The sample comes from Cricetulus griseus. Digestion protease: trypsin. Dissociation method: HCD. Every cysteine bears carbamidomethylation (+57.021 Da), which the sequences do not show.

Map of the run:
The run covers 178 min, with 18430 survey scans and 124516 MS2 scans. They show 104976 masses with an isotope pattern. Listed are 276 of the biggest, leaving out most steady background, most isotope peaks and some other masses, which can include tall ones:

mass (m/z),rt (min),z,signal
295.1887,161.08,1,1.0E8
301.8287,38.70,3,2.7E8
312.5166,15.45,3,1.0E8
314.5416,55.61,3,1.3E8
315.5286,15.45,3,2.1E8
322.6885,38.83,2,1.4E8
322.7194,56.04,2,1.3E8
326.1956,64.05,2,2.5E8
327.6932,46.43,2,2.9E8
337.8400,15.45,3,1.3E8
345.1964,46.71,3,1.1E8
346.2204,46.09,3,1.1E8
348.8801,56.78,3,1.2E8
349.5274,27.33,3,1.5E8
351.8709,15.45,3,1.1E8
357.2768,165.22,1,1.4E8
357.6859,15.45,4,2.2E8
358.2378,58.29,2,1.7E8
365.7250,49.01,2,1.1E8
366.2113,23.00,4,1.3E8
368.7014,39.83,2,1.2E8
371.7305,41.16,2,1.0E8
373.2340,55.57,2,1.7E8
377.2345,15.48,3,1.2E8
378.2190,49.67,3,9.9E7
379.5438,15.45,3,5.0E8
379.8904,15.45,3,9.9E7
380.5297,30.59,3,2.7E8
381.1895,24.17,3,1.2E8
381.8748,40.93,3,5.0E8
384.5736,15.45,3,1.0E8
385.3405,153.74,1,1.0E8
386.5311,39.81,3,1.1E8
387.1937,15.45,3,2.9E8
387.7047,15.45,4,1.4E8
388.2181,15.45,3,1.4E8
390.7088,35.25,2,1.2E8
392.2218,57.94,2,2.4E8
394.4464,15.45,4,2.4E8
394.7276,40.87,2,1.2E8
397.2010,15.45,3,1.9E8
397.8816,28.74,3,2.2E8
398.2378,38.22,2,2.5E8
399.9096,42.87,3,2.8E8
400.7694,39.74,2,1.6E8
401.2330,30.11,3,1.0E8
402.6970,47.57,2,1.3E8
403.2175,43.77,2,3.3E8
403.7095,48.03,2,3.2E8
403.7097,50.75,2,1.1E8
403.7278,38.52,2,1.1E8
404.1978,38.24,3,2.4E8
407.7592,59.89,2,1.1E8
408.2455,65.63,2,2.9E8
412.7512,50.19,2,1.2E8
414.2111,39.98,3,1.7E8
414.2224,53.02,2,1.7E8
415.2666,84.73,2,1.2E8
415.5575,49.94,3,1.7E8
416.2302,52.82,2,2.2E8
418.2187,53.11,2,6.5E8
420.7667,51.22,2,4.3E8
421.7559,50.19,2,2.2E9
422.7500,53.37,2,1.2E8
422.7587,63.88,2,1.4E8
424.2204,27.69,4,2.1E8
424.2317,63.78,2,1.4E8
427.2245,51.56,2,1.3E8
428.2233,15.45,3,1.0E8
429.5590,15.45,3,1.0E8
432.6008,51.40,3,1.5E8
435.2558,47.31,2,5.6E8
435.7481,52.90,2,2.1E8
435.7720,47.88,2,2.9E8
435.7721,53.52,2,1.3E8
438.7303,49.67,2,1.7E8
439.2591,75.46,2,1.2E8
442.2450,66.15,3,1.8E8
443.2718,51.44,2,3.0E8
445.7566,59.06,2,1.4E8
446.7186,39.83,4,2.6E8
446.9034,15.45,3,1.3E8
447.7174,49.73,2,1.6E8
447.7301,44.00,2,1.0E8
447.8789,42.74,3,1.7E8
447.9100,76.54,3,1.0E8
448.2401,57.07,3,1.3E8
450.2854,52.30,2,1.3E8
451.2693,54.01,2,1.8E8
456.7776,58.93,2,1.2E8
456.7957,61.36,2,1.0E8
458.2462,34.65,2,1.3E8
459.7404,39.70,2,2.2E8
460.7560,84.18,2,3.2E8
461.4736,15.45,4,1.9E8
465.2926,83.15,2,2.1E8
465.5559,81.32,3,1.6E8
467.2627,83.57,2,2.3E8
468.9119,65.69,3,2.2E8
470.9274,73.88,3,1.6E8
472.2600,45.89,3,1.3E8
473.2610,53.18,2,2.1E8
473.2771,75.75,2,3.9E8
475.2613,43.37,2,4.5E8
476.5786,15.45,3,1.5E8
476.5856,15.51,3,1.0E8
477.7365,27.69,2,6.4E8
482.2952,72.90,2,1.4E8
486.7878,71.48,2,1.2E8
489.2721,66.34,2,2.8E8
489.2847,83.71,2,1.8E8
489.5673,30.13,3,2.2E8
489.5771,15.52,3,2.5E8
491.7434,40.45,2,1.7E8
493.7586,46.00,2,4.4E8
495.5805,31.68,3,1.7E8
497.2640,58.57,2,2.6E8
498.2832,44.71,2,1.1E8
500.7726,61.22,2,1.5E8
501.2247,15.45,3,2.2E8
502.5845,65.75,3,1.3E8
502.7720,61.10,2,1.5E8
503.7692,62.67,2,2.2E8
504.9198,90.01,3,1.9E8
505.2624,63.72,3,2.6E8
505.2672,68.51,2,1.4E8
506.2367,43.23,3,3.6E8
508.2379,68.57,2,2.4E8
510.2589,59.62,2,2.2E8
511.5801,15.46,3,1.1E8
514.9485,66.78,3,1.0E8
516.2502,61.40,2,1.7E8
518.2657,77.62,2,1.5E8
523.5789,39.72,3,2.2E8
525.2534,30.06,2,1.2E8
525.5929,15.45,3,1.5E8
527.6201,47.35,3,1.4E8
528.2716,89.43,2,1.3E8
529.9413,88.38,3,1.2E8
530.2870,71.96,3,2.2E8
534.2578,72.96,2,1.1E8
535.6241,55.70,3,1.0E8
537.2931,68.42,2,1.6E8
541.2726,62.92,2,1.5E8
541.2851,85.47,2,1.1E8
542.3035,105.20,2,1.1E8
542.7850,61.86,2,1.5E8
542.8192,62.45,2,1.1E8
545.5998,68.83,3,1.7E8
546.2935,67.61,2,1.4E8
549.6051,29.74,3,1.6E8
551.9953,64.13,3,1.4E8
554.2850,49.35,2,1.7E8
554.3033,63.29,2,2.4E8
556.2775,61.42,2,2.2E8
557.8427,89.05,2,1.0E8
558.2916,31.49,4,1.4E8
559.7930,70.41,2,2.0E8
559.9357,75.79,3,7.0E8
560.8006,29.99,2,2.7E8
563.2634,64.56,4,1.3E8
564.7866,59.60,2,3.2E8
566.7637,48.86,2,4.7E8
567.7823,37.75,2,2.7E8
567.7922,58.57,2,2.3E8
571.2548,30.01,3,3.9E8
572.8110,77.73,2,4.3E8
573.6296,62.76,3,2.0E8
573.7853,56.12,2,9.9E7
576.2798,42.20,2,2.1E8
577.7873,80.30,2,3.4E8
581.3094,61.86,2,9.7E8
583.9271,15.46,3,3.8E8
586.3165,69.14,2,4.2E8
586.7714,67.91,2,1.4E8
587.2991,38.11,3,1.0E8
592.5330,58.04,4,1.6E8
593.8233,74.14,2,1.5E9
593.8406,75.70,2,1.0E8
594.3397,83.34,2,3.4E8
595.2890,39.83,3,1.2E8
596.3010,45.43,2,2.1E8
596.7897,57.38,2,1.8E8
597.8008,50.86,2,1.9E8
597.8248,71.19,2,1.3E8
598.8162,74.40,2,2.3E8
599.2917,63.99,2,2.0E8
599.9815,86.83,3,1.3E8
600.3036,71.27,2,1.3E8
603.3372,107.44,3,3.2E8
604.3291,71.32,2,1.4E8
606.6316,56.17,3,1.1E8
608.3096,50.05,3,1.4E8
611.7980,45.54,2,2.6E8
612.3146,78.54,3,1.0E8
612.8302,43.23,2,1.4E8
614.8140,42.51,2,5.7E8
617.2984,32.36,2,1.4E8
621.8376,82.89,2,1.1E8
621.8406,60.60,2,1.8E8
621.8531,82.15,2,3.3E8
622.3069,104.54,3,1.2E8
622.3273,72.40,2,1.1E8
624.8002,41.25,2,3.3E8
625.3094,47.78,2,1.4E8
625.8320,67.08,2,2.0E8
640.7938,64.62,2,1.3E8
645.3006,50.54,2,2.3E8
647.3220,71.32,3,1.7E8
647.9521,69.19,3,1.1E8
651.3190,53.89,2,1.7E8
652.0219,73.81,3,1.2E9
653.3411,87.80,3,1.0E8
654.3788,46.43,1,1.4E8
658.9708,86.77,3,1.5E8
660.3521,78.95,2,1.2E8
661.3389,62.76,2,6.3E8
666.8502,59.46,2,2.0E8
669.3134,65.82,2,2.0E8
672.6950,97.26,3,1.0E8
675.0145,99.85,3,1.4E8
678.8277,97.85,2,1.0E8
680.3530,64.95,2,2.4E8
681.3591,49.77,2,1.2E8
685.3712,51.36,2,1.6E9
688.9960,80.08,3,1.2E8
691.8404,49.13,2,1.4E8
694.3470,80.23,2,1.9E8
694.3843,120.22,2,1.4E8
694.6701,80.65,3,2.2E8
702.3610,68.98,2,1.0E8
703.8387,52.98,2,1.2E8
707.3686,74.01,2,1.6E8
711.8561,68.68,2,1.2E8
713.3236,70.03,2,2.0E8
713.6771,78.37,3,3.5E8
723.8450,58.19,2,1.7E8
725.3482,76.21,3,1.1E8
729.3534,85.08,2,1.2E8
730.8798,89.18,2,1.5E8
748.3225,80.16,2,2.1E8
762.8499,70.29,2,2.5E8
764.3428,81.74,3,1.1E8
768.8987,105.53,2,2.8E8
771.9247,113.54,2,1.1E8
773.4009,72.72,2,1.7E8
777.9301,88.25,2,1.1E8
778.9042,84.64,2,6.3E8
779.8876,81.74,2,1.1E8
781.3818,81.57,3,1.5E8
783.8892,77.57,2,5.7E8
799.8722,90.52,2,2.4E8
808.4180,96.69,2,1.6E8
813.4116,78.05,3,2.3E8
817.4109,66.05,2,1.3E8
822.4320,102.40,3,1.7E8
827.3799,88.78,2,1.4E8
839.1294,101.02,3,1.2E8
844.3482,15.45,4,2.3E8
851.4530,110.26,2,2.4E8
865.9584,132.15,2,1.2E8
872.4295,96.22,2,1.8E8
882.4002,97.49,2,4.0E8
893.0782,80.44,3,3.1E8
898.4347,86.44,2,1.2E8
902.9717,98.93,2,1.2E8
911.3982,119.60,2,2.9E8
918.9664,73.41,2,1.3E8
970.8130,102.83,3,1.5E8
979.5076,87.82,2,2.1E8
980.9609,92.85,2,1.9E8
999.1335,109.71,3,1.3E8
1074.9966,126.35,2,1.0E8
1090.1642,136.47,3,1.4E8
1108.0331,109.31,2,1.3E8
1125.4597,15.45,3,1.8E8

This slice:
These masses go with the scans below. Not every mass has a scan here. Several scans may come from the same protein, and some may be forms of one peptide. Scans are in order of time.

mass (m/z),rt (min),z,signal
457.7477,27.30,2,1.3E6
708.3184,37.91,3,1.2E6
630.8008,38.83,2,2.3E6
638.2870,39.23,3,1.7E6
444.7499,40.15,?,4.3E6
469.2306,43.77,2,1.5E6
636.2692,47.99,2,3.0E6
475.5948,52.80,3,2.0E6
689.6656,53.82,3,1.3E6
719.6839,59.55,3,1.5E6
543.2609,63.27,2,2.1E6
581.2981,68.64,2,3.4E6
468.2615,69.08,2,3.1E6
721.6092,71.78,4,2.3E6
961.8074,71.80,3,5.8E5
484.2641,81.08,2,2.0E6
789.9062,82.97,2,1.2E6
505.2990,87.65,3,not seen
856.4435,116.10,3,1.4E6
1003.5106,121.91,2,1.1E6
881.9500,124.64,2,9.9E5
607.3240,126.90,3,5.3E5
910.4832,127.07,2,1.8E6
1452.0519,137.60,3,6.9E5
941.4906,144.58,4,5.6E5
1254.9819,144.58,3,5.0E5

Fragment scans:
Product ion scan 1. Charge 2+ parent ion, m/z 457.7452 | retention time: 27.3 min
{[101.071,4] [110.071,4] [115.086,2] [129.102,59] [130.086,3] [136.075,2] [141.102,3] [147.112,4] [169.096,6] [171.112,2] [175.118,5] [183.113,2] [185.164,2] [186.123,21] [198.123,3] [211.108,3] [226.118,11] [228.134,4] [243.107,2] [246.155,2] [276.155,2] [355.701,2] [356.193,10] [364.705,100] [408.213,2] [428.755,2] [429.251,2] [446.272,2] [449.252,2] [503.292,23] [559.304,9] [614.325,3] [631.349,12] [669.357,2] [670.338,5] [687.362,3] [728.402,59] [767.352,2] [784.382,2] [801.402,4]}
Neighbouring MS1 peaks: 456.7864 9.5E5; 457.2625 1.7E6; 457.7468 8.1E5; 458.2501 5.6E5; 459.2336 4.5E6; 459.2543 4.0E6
Fragment assignments: [(147.112, "y1"), (276.155, "y2"), (559.304, "y5"), (687.362, "y6"), (801.402, "y7"), (228.134, "b2"), (356.193, "b3"), (129.102, "y1-H2O"), (130.086, "y1-NH3"), (669.357, "y6-H2O"), (670.338, "y6-NH3"), (784.382, "y7-NH3"), (211.108, "b2-NH3"), (101.071, "Imm-Q")]
Sequences that fit:
1. LNQPSVEK - high, 90%

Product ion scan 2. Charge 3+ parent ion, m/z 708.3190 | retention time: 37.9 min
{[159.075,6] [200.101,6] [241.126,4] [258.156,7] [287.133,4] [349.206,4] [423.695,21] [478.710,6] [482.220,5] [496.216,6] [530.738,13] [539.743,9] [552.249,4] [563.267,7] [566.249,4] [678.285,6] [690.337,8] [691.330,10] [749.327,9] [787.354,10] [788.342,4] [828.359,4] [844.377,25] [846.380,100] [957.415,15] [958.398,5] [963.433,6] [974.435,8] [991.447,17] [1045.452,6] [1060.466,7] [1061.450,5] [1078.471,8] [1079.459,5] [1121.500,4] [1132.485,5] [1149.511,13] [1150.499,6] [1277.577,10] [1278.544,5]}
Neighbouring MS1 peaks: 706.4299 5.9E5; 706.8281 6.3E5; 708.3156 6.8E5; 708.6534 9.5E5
Fragment assignments: [(563.267, "y5"), (678.285, "y6"), (749.327, "y7"), (846.380, "y8"), (423.695, "y8(2+)"), (974.435, "y9"), (258.156, "b2"), (787.354, "b7"), (844.377, "b8"), (991.447, "b9"), (1078.471, "b10"), (539.743, "b10(2+)"), (1149.511, "b11"), (1277.577, "b12"), (828.359, "y8-H2O"), (957.415, "y9-NH3"), (478.710, "y9-H2O(2+)"), (241.126, "b2-NH3"), (1060.466, "b10-H2O"), (1061.450, "b10-NH3"), (530.738, "b10-H2O(2+)"), (1132.485, "b11-NH3"), (566.249, "b11-H2O(2+)"), (159.075, "internal SA"), (200.101, "internal AQ"), (287.133, "internal SAQ")]
Sequences that fit:
1. TRPESSEGFSAQPADTEGEK - very high, 99%

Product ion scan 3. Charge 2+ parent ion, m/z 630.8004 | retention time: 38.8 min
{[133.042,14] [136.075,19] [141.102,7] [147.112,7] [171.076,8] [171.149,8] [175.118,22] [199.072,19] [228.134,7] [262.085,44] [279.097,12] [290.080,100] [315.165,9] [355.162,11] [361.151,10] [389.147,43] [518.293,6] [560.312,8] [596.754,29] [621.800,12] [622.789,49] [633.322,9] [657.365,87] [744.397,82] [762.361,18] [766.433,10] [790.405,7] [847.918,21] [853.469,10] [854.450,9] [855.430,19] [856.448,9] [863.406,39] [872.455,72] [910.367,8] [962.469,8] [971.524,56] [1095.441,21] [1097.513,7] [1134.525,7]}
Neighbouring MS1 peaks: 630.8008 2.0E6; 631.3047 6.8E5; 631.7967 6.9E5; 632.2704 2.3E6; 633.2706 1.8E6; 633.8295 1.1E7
Fragment assignments: [(175.118, "y1"), (560.312, "y5"), (657.365, "y6"), (744.397, "y7"), (872.455, "y8"), (971.524, "y9"), (290.080, "b2"), (389.147, "b3"), (854.450, "y8-H2O"), (855.430, "y8-NH3"), (133.042, "a1"), (262.085, "a2"), (361.151, "a3"), (621.800, "p-H2O(2+)"), (228.134, "internal VQ"), (315.165, "internal VQS")]
Sequences that fit:
1. CEVQSPGQSLR - very high, 99%
Another precursor seems to contribute: QGDVTEDETIR [z=2] - y4 518.293, y5 633.322, y6 762.361, y7 863.406, y8 962.469, y10 1134.525

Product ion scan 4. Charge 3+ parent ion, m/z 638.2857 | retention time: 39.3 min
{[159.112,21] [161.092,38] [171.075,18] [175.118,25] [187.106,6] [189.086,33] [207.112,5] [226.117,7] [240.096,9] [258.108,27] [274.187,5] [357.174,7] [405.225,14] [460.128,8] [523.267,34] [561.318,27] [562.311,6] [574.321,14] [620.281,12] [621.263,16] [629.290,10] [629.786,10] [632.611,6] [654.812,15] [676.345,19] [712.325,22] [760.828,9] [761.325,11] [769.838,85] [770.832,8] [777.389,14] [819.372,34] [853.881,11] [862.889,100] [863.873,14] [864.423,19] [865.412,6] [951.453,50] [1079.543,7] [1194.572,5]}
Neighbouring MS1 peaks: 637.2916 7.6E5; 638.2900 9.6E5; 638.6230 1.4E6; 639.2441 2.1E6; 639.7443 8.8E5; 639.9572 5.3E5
Fragment assignments: [(175.118, "y1"), (274.187, "y2"), (405.225, "y3"), (561.318, "y5"), (676.345, "y6"), (777.389, "y7"), (864.423, "y8"), (951.453, "y9"), (1079.543, "y10"), (1194.572, "y11"), (654.812, "y12(2+)"), (712.325, "y13(2+)"), (769.838, "y14(2+)"), (819.372, "y15(2+)"), (862.889, "y16(2+)"), (189.086, "b2"), (760.828, "y14-H2O(2+)"), (761.325, "y14-NH3(2+)"), (853.881, "y16-H2O(2+)"), (171.075, "b2-H2O"), (258.108, "b3-H2O"), (357.174, "b4-H2O"), (161.092, "a2"), (632.611, "p-NH3(3+)"), (159.112, "internal SV-CO"), (187.106, "internal SV"), (460.128, "internal DDND")]
Sequences that fit:
1. STSVDDNDKSSTDGVMVR - very high, 99%

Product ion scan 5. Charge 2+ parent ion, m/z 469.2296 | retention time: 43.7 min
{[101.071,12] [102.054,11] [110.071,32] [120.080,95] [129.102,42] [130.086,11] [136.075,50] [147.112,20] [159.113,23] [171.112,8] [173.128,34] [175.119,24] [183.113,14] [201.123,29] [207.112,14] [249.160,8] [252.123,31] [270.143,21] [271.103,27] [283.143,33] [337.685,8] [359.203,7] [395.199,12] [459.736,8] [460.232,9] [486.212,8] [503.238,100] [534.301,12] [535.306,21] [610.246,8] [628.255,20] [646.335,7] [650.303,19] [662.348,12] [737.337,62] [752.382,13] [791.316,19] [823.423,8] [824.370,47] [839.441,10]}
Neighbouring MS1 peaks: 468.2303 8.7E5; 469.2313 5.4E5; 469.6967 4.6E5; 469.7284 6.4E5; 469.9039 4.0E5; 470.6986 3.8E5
Fragment assignments: [(175.119, "y1"), (503.238, "y4"), (252.123, "y4(2+)"), (650.303, "y5"), (737.337, "y6"), (824.370, "y7"), (201.123, "b2"), (486.212, "y4-NH3"), (183.113, "b2-H2O"), (270.143, "b3-H2O"), (173.128, "a2"), (120.080, "Imm-F")]
Sequences that fit:
1. LSSFPACR - very high, 99%

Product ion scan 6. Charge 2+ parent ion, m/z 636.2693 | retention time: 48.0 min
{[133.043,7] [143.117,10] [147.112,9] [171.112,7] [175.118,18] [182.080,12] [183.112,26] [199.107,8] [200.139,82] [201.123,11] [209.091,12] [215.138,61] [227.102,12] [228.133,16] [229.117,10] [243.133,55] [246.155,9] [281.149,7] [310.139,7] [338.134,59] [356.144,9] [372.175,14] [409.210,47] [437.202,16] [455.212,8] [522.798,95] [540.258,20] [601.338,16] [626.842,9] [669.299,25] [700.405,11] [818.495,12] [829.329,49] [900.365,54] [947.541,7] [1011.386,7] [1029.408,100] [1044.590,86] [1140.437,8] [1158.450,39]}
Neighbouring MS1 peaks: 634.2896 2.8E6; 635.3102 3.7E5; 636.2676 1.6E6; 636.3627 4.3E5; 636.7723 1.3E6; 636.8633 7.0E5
Fragment assignments: [(175.118, "y1"), (246.155, "y2"), (540.258, "y4"), (669.299, "y5"), (829.329, "y6"), (900.365, "y7"), (1029.408, "y8"), (1158.450, "y9"), (243.133, "b2"), (372.175, "b3"), (1140.437, "y9-H2O"), (215.138, "a2"), (133.043, "Imm-C(cam)")]
Sequences that fit:
1. IEEACEMYAR - very high, 99%

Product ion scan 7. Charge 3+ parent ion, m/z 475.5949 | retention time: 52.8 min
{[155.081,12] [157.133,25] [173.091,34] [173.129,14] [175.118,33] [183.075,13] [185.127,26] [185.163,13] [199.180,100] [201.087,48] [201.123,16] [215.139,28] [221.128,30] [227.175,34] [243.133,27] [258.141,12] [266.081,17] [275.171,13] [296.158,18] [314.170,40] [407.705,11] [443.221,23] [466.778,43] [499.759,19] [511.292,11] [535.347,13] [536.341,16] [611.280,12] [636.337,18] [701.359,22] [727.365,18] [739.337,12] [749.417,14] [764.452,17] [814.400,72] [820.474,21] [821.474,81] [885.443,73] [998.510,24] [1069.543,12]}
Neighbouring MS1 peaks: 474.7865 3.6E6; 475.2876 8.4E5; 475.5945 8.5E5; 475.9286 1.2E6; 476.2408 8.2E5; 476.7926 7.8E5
Fragment assignments: [(275.171, "y2"), (511.292, "y4"), (727.365, "y6"), (814.400, "y7"), (407.705, "y7(2+)"), (885.443, "y8"), (443.221, "y8(2+)"), (998.510, "y9"), (499.759, "y9(2+)"), (1069.543, "y10"), (227.175, "b2"), (258.141, "y2-NH3"), (199.180, "a2"), (296.158, "internal LEA-H2O"), (314.170, "internal LEA")]
Sequences that fit:
1. ILEALASSEHVQK - very high, 99%

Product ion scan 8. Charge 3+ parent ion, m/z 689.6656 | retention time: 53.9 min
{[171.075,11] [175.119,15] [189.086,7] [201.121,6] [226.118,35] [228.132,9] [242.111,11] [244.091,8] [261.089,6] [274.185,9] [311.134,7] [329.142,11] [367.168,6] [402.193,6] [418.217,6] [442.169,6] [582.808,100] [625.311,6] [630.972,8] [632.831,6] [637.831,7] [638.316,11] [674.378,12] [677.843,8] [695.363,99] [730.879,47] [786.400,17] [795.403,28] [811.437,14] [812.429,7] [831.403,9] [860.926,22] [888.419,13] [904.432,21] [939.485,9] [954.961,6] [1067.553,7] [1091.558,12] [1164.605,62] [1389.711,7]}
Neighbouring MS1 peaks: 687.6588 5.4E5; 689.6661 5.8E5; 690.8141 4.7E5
Fragment assignments: [(175.119, "y1"), (674.378, "y6"), (811.437, "y7"), (939.485, "y8"), (1067.553, "y9"), (1164.605, "y10"), (582.808, "y10(2+)"), (1389.711, "y12"), (695.363, "y12(2+)"), (730.879, "y13(2+)"), (795.403, "y14(2+)"), (860.926, "y15(2+)"), (904.432, "y16(2+)"), (954.961, "y17(2+)"), (637.831, "y11-H2O(2+)"), (638.316, "y11-NH3(2+)"), (786.400, "y14-H2O(2+)"), (242.111, "b3-H2O"), (329.142, "b4-H2O"), (171.075, "internal ST-H2O"), (189.086, "internal ST"), (201.121, "internal IS"), (226.118, "internal PQ"), (261.089, "internal ME")]
Sequences that fit:
1. ASTSMEAPQPQQHGLEISR - very high, 99%

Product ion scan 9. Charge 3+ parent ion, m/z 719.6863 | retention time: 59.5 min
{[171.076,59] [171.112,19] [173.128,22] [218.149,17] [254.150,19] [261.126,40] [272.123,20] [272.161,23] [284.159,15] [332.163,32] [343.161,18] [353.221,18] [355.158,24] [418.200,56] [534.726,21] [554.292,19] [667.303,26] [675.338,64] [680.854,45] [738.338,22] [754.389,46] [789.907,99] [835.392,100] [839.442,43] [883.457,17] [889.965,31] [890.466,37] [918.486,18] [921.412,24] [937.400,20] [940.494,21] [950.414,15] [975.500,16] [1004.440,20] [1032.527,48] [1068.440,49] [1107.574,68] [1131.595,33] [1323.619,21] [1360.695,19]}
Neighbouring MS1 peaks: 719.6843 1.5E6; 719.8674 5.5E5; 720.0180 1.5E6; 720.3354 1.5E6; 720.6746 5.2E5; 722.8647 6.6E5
Fragment assignments: [(218.149, "y2"), (918.486, "y9"), (1032.527, "y10"), (1131.595, "y11"), (1360.695, "y13"), (680.854, "y13(2+)"), (754.389, "y14(2+)"), (789.907, "y15(2+)")]
Sequences that fit:
1. TCTTIAFTQVNSEDKGALAK with an M+2 precursor - high, 90%

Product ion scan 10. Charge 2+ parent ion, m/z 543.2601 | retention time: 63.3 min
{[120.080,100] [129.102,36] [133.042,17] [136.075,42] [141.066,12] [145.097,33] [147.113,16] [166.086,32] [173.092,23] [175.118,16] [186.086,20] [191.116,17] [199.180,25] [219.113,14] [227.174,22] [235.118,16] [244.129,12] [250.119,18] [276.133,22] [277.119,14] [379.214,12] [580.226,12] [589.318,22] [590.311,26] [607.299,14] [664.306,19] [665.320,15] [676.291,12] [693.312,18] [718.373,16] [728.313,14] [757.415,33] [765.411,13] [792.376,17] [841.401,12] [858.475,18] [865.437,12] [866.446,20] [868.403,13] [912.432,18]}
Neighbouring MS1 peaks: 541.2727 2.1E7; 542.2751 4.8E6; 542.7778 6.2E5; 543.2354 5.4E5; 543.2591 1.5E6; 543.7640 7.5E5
Fragment assignments: nothing assigned
Sequences that fit: no reliable match

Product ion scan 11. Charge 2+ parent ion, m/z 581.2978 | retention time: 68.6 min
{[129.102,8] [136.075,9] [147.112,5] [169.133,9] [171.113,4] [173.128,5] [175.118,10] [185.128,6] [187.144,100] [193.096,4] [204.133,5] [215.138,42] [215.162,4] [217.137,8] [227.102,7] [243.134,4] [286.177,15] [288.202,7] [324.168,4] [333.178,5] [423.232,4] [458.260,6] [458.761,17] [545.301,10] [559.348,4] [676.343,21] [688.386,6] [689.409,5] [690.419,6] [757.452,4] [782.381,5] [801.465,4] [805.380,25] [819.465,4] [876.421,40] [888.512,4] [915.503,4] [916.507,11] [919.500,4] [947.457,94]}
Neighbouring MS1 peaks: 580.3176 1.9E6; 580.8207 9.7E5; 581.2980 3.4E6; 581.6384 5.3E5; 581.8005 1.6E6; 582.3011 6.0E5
Fragment assignments: [(175.118, "y1"), (288.202, "y2"), (545.301, "y4"), (676.343, "y5"), (805.380, "y6"), (876.421, "y7"), (947.457, "y8"), (215.138, "b2"), (286.177, "b3"), (187.144, "a2"), (185.128, "internal LA"), (243.134, "internal EL")]
Sequences that fit:
1. TLAAEMQELR - very high, 99%

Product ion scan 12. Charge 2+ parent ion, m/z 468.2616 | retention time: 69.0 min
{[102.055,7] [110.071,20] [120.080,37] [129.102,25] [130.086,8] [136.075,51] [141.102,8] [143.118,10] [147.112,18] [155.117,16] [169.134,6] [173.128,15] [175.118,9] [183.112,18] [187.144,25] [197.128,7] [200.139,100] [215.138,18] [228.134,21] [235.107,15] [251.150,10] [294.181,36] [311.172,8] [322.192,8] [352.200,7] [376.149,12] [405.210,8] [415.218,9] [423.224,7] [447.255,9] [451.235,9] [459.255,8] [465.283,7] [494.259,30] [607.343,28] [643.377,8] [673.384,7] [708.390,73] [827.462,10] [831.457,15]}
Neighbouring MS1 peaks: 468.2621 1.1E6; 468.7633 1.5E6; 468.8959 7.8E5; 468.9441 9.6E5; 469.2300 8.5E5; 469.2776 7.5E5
Fragment assignments: [(147.112, "y1"), (294.181, "y2"), (423.224, "y3"), (494.259, "y4"), (607.343, "y5"), (708.390, "y6"), (228.134, "b2"), (129.102, "y1-H2O"), (130.086, "y1-NH3"), (405.210, "y3-H2O"), (311.172, "b3-H2O"), (200.139, "a2"), (459.255, "p-H2O(2+)"), (187.144, "internal LT-CO"), (197.128, "internal LT-H2O"), (215.138, "internal LT"), (415.218, "internal TIAE"), (102.055, "Imm-E"), (120.080, "Imm-F")]
Sequences that fit:
1. NLTIAEFK - very high, 99%

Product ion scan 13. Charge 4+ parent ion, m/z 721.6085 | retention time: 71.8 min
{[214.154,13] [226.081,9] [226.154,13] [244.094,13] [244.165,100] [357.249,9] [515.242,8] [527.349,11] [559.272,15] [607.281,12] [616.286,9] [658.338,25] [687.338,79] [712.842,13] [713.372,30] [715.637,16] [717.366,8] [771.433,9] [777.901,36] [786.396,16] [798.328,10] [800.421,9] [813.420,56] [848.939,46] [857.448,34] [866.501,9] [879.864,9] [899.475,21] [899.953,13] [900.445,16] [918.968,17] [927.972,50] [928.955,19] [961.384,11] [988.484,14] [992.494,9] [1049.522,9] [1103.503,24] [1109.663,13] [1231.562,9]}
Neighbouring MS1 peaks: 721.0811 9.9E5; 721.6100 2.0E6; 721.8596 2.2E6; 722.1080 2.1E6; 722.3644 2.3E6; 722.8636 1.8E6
Fragment assignments: [(244.165, "y2"), (357.249, "y3"), (527.349, "y5"), (771.433, "y7"), (1109.663, "y10"), (713.372, "y13(2+)"), (777.901, "y14(2+)"), (813.420, "y15(2+)"), (848.939, "y16(2+)"), (899.475, "y17(2+)"), (927.972, "y18(2+)"), (992.494, "y19(2+)"), (1049.522, "y20(2+)"), (559.272, "b5"), (658.338, "b6"), (786.396, "b7"), (900.445, "b8"), (515.242, "b9(2+)"), (226.154, "y2-H2O"), (918.968, "y18-H2O(2+)"), (226.081, "internal NE-H2O"), (244.094, "internal NE")]
Sequences that fit:
1. VSKDEVQNEGTAAESDNPLKEDGLLPK - very high, 99%

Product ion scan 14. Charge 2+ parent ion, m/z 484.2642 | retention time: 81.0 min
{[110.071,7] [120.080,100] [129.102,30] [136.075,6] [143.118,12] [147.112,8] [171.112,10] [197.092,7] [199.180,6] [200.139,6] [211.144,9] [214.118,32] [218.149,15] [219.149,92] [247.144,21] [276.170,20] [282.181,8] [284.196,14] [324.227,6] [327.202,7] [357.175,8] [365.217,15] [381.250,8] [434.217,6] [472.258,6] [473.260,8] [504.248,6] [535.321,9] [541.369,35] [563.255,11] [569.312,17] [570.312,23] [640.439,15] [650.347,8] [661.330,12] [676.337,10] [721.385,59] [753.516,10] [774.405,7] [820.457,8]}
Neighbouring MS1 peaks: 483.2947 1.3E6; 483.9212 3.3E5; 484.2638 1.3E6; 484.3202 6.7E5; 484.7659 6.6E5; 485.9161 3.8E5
Fragment assignments: [(147.112, "y1"), (365.217, "y3"), (129.102, "y1-H2O"), (276.170, "y2-H2O"), (120.080, "Imm-F")]
Sequences that fit:
1. SAMLSIAFK - low, 55%
2. another sequence or form - low, 45%

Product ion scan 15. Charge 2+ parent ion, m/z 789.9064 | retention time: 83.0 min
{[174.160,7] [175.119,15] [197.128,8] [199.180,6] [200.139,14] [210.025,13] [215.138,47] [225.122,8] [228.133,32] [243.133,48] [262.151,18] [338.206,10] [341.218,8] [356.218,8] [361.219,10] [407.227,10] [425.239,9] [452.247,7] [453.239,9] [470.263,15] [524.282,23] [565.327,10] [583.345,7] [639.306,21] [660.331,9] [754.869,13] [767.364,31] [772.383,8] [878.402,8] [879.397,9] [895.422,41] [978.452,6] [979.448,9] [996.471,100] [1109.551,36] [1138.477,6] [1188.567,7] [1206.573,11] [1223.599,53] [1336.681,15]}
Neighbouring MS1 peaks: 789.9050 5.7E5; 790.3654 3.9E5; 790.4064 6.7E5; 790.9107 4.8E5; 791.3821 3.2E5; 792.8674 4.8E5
Fragment assignments: [(175.119, "y1"), (262.151, "y2"), (361.219, "y3"), (524.282, "y4"), (639.306, "y5"), (767.364, "y6"), (895.422, "y7"), (996.471, "y8"), (1109.551, "y9"), (1223.599, "y10"), (1336.681, "y11"), (243.133, "b2"), (356.218, "b3"), (470.263, "b4"), (583.345, "b5"), (878.402, "y7-NH3"), (978.452, "y8-H2O"), (979.448, "y8-NH3"), (1206.573, "y10-NH3"), (660.331, "y11-NH3(2+)"), (225.122, "b2-H2O"), (338.206, "b3-H2O"), (452.247, "b4-H2O"), (453.239, "b4-NH3"), (565.327, "b5-H2O"), (215.138, "a2"), (200.139, "internal LN-CO"), (228.133, "internal LN"), (341.218, "internal LLN")]
Sequences that fit:
1. ELLNLTQQDYVSR - very high, 99%

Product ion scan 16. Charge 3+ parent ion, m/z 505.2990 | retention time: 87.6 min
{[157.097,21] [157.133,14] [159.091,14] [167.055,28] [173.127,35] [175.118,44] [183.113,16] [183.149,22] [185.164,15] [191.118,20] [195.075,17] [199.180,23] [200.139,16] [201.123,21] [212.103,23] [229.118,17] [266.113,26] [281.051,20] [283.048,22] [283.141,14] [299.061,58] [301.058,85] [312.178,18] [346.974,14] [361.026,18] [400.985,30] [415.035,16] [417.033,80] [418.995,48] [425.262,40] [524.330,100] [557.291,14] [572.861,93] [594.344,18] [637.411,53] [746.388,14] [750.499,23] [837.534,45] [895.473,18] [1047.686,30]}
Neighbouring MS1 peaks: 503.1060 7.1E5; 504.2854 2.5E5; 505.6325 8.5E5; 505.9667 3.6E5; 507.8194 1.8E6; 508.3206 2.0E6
Fragment assignments: [(175.118, "y1"), (312.178, "y2"), (425.262, "y3"), (524.330, "y4"), (637.411, "y5"), (750.499, "y6"), (837.534, "y7"), (572.861, "y10(2+)"), (212.103, "b2"), (283.141, "b3"), (195.075, "b2-NH3"), (266.113, "b3-NH3"), (746.388, "b8-H2O"), (173.127, "internal IS-CO"), (183.113, "internal IS-H2O"), (201.123, "internal IS")]
Sequences that fit:
1. NPASPPISLLVLHR - very high, 99%

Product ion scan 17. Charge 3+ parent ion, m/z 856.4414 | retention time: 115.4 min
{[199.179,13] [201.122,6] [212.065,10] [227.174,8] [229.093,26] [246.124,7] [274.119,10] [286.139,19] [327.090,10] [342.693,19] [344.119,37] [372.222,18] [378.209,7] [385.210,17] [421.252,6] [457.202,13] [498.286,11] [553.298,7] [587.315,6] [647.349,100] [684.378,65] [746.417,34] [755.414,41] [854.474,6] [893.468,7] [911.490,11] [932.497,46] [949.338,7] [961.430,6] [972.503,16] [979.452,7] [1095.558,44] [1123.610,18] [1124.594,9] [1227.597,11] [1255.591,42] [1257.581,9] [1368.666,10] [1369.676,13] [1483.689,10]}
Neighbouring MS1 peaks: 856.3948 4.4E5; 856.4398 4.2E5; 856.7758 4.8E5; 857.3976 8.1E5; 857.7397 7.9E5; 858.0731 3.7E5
Fragment assignments: [(587.315, "y5"), (342.693, "y6(2+)"), (755.414, "y7"), (378.209, "y7(2+)"), (854.474, "y8"), (911.490, "y9"), (1227.597, "y13"), (286.139, "b3"), (385.210, "b4"), (498.286, "b5"), (684.378, "b6")]
Sequences that fit:
1. ADVVLWSVLQQTGDGSGVAPANVQR - high, 90%

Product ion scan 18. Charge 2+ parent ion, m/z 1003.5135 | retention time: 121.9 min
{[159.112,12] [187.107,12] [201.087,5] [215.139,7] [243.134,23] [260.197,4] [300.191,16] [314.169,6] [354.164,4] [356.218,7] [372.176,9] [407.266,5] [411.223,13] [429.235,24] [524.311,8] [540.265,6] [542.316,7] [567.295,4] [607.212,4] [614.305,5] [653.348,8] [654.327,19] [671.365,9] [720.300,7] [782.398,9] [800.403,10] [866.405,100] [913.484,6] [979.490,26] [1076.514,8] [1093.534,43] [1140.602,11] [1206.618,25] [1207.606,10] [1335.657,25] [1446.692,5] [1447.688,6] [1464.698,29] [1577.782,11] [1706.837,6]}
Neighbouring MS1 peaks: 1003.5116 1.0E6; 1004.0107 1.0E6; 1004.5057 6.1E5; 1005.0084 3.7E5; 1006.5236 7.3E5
Fragment assignments: [(260.197, "y2"), (407.266, "y3"), (567.295, "y4"), (654.327, "y5"), (866.405, "y7"), (979.490, "y8"), (1093.534, "y9"), (1206.618, "y10"), (1335.657, "y11"), (1464.698, "y12"), (1577.782, "y13"), (1706.837, "y14"), (187.107, "b2"), (300.191, "b3"), (429.235, "b4"), (542.316, "b5"), (671.365, "b6"), (800.403, "b7"), (913.484, "b8"), (1140.602, "b10"), (1076.514, "y9-NH3"), (1446.692, "y12-H2O"), (1447.688, "y12-NH3"), (411.223, "b4-H2O"), (524.311, "b5-H2O"), (653.348, "b6-H2O"), (782.398, "b7-H2O"), (159.112, "a2"), (215.139, "internal IE-CO"), (243.134, "internal IE"), (354.164, "internal ELE-H2O"), (356.218, "internal IEL"), (372.176, "internal ELE"), (720.300, "internal PDSCFL")]
Sequences that fit:
1. SVIELEELNLPDSCFLK - high, 90%

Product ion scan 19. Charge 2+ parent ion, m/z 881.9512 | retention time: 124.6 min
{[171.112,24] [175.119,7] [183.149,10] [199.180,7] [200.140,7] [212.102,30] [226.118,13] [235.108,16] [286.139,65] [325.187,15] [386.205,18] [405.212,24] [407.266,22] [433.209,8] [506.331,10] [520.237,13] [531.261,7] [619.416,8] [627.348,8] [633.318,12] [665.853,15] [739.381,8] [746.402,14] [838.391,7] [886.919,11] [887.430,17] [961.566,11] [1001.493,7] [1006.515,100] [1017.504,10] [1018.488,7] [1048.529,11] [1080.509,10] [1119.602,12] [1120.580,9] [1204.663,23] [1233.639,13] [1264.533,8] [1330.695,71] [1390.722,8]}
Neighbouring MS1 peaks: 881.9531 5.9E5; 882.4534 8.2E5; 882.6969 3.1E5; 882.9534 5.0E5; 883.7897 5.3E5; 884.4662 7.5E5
Fragment assignments: [(407.266, "y3"), (506.331, "y4"), (619.416, "y5"), (961.566, "y8"), (1204.663, "y10"), (1390.722, "y11"), (739.381, "y12(2+)"), (171.112, "b2"), (286.139, "b3")]
Sequences that fit:
1. GLDSWNEDQVLVFLK - very high, 99%

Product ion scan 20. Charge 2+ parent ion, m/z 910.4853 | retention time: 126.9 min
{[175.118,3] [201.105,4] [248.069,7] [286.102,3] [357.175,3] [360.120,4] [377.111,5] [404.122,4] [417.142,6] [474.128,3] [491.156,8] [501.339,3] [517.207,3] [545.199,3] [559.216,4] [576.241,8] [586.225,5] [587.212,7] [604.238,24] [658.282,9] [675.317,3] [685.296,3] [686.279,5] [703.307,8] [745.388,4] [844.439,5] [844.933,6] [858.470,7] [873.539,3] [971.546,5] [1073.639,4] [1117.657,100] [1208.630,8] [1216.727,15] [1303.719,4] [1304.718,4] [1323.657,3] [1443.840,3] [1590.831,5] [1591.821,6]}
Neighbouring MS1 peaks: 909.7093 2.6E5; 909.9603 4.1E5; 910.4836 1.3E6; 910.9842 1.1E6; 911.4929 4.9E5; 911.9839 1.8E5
Fragment assignments: [(501.339, "y4"), (873.539, "y8"), (1117.657, "y10"), (1216.727, "y11"), (1443.840, "y13"), (248.069, "b2"), (377.111, "b3"), (491.156, "b4"), (604.238, "b5"), (703.307, "b6"), (474.128, "b4-NH3"), (586.225, "b5-H2O"), (587.212, "b5-NH3"), (685.296, "b6-H2O"), (686.279, "b6-NH3"), (576.241, "a5"), (357.175, "internal ENL"), (404.122, "internal CEN"), (517.207, "internal CENL")]
Sequences that fit:
1. SCENLVPFSTALQLLK - high, 90%

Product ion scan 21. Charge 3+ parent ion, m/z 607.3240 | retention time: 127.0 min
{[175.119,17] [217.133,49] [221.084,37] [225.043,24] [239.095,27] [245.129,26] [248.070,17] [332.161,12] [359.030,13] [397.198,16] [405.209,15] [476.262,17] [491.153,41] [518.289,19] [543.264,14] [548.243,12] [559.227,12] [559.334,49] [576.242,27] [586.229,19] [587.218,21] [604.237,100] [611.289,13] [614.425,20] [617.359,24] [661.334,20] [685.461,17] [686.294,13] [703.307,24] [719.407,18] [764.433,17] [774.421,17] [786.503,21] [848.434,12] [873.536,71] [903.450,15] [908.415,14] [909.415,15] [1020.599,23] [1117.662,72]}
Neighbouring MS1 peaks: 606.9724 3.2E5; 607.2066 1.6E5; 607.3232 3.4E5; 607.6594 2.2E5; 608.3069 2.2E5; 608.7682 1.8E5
The same neutral mass as scan 20, in a different charge state and at about the same time. The peaks in common include that scan's b2, b4, b5, b6, y8 and y10.
Fragment assignments: [(614.425, "y5"), (685.461, "y6"), (786.503, "y7"), (873.536, "y8"), (1020.599, "y9"), (1117.662, "y10"), (559.334, "y10(2+)"), (248.070, "b2"), (491.153, "b4"), (604.237, "b5"), (703.307, "b6"), (586.229, "b5-H2O"), (587.218, "b5-NH3"), (576.242, "a5"), (217.133, "internal PF-CO"), (245.129, "internal PF"), (332.161, "internal PFS")]
Sequences that fit:
1. SCENLVPFSTALQLLK - very high, 99%
Another precursor seems to contribute: MPPAVDPAEFFVLTER [z=3] - y1 175.119, y3 405.209, y4 518.289, b6 611.289, y5 617.359, y6 764.433, b9 908.415

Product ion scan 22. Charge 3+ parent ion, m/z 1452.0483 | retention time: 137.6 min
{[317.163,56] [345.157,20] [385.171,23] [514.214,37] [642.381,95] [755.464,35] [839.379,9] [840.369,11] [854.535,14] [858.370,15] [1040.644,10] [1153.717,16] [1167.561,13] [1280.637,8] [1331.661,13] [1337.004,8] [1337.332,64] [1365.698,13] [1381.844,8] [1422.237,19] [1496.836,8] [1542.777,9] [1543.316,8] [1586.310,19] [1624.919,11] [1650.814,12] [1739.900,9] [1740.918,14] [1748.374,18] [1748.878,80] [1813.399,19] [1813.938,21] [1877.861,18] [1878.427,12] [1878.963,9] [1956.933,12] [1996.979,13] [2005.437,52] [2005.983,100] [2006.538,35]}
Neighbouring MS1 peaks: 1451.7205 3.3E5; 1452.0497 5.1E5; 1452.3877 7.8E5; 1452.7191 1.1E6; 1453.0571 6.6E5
Fragment assignments: [(642.381, "y6"), (755.464, "y7"), (854.535, "y8"), (1040.644, "y10"), (1153.717, "y11"), (1381.844, "y13"), (1496.836, "y14"), (1748.374, "y32(2+)"), (345.157, "b4"), (858.370, "b9"), (1739.900, "y32-NH3(2+)"), (840.369, "b9-H2O"), (317.163, "a4"), (385.171, "internal PSAE"), (514.214, "internal PSAEE"), (1748.878, "y32(2+)+i")]
Sequences that fit:
1. GMGVPSAEEPVESAAVIMEQNENMIDKDIDLSVVLPGDILK with an M+1 precursor - low, 60%
2. another sequence or form - low, 40%

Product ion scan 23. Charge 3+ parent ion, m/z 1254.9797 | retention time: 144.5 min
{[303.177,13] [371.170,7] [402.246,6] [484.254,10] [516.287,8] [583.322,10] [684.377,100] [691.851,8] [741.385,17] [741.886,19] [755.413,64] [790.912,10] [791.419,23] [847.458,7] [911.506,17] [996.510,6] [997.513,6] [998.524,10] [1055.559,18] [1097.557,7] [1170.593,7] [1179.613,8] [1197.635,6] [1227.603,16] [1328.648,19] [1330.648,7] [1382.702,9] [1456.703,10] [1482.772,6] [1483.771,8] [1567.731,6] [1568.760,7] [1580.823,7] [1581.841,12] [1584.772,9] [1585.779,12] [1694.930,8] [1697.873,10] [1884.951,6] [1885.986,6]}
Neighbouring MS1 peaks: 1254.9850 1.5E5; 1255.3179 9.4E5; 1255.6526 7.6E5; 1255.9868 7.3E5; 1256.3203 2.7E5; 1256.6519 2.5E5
Relative to scan 17, the neutral mass is about 1195.61 Da heavier. Recurring here: scan 17's y7, y9 and y13. Moved by the same mass: that scan's b4 to 1580.823 (b15 here).
Fragment assignments: [(303.177, "y2"), (402.246, "y3"), (516.287, "y4"), (684.377, "y6"), (755.413, "y7"), (911.506, "y9"), (998.524, "y10"), (1055.559, "y11"), (1170.593, "y12"), (1227.603, "y13"), (1328.648, "y14"), (1456.703, "y15"), (1584.772, "y16"), (1697.873, "y17"), (371.170, "b3"), (484.254, "b4"), (583.322, "b5"), (996.510, "b9"), (1097.557, "b10"), (1382.702, "b13"), (1580.823, "b15"), (1567.731, "y16-NH3"), (1179.613, "b11-NH3"), (997.513, "b9+i"), (1585.779, "y16+i")]
Sequences that fit:
1. SPWLVGNELTVADVVLWSVLQQTGDGSGVAPANVQR - very high, 99%

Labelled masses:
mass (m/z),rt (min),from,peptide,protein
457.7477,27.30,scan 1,LNQPSVEK,Cobl-like 1 (A0A8C2LUC7)
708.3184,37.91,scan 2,TRPESSEGFSAQPADTEGEK,Cobl-like 1 (A0A8C2LUC7)
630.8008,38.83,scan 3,CEVQSPGQSLR,Tbcb
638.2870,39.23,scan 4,STSVDDNDKSSTDGVMVR,Cobl-like 1 (A0A8C2LUC7)
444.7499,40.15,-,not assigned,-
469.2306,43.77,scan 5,LSSFPACR,Cobl-like 1 (A0A8C2LUC7)
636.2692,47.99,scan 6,IEEACEMYAR,Napa
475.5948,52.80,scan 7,ILEALASSEHVQK,Lnpep
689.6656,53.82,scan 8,ASTSMEAPQPQQHGLEISR,Lrba
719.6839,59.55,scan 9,TCTTIAFTQVNSEDKGALAK with an M+2 precursor,a variant or close relative of Rpl7a
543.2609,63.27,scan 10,not assigned,-
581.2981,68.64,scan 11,TLAAEMQELR,Ccar2
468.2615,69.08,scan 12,NLTIAEFK,Tbcb
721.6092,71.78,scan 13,VSKDEVQNEGTAAESDNPLKEDGLLPK,Ccar2
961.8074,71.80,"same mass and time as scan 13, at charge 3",VSKDEVQNEGTAAESDNPLKEDGLLPK,Ccar2
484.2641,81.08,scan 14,SAMLSIAFK (uncertain),"Rfc1, if the peptide is right"
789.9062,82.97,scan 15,ELLNLTQQDYVSR,VPS35 endosomal protein-sorting factor-like (A0A8C2MYP2)
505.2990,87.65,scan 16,NPASPPISLLVLHR,AIMP2
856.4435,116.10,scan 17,ADVVLWSVLQQTGDGSGVAPANVQR,AIMP2
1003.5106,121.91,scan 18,SVIELEELNLPDSCFLK,Cms small ribosomal subunit 1 (A0A8C2QHQ1)
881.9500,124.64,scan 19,GLDSWNEDQVLVFLK,Qsox2
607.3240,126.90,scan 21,SCENLVPFSTALQLLK,AIMP2
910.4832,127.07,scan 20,SCENLVPFSTALQLLK,AIMP2
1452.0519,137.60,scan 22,GMGVPSAEEPVESAAVIMEQNENMIDKDIDLSVVLPGDILK with an M+1 precursor (uncertain),-
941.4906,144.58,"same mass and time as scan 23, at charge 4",SPWLVGNELTVADVVLWSVLQQTGDGSGVAPANVQR,AIMP2
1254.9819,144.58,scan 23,SPWLVGNELTVADVVLWSVLQQTGDGSGVAPANVQR,AIMP2

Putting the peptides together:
- Scans 1, 2, 4 and 5: 4 peptides of Cobl-like 1 (A0A8C2LUC7). These scans cover residues 332-349, 611-618, 640-647 and 1116-1135 of its 1243 residues.
- Scans 3 and 12: 2 peptides of Tubulin-folding cofactor B (Tbcb, A0A9J7GNU9). These scans cover residues 31-38 and 165-175 of its 244 residues.
- Scans 11 and 13: 2 peptides of Cell cycle and apoptosis regulator protein 2 isoform X2 (Ccar2, A0A9J7F066). These scans cover residues 634-660 and 893-902 of its 960 residues.
- Scans 16, 17, 20, 21 and 23: 4 peptides of Aminoacyl tRNA synthase complex-interacting multifunctional protein 2 (AIMP2, Q9WVM7). These scans cover residues 127-140, 266-301 and 305-320 of its 320 residues.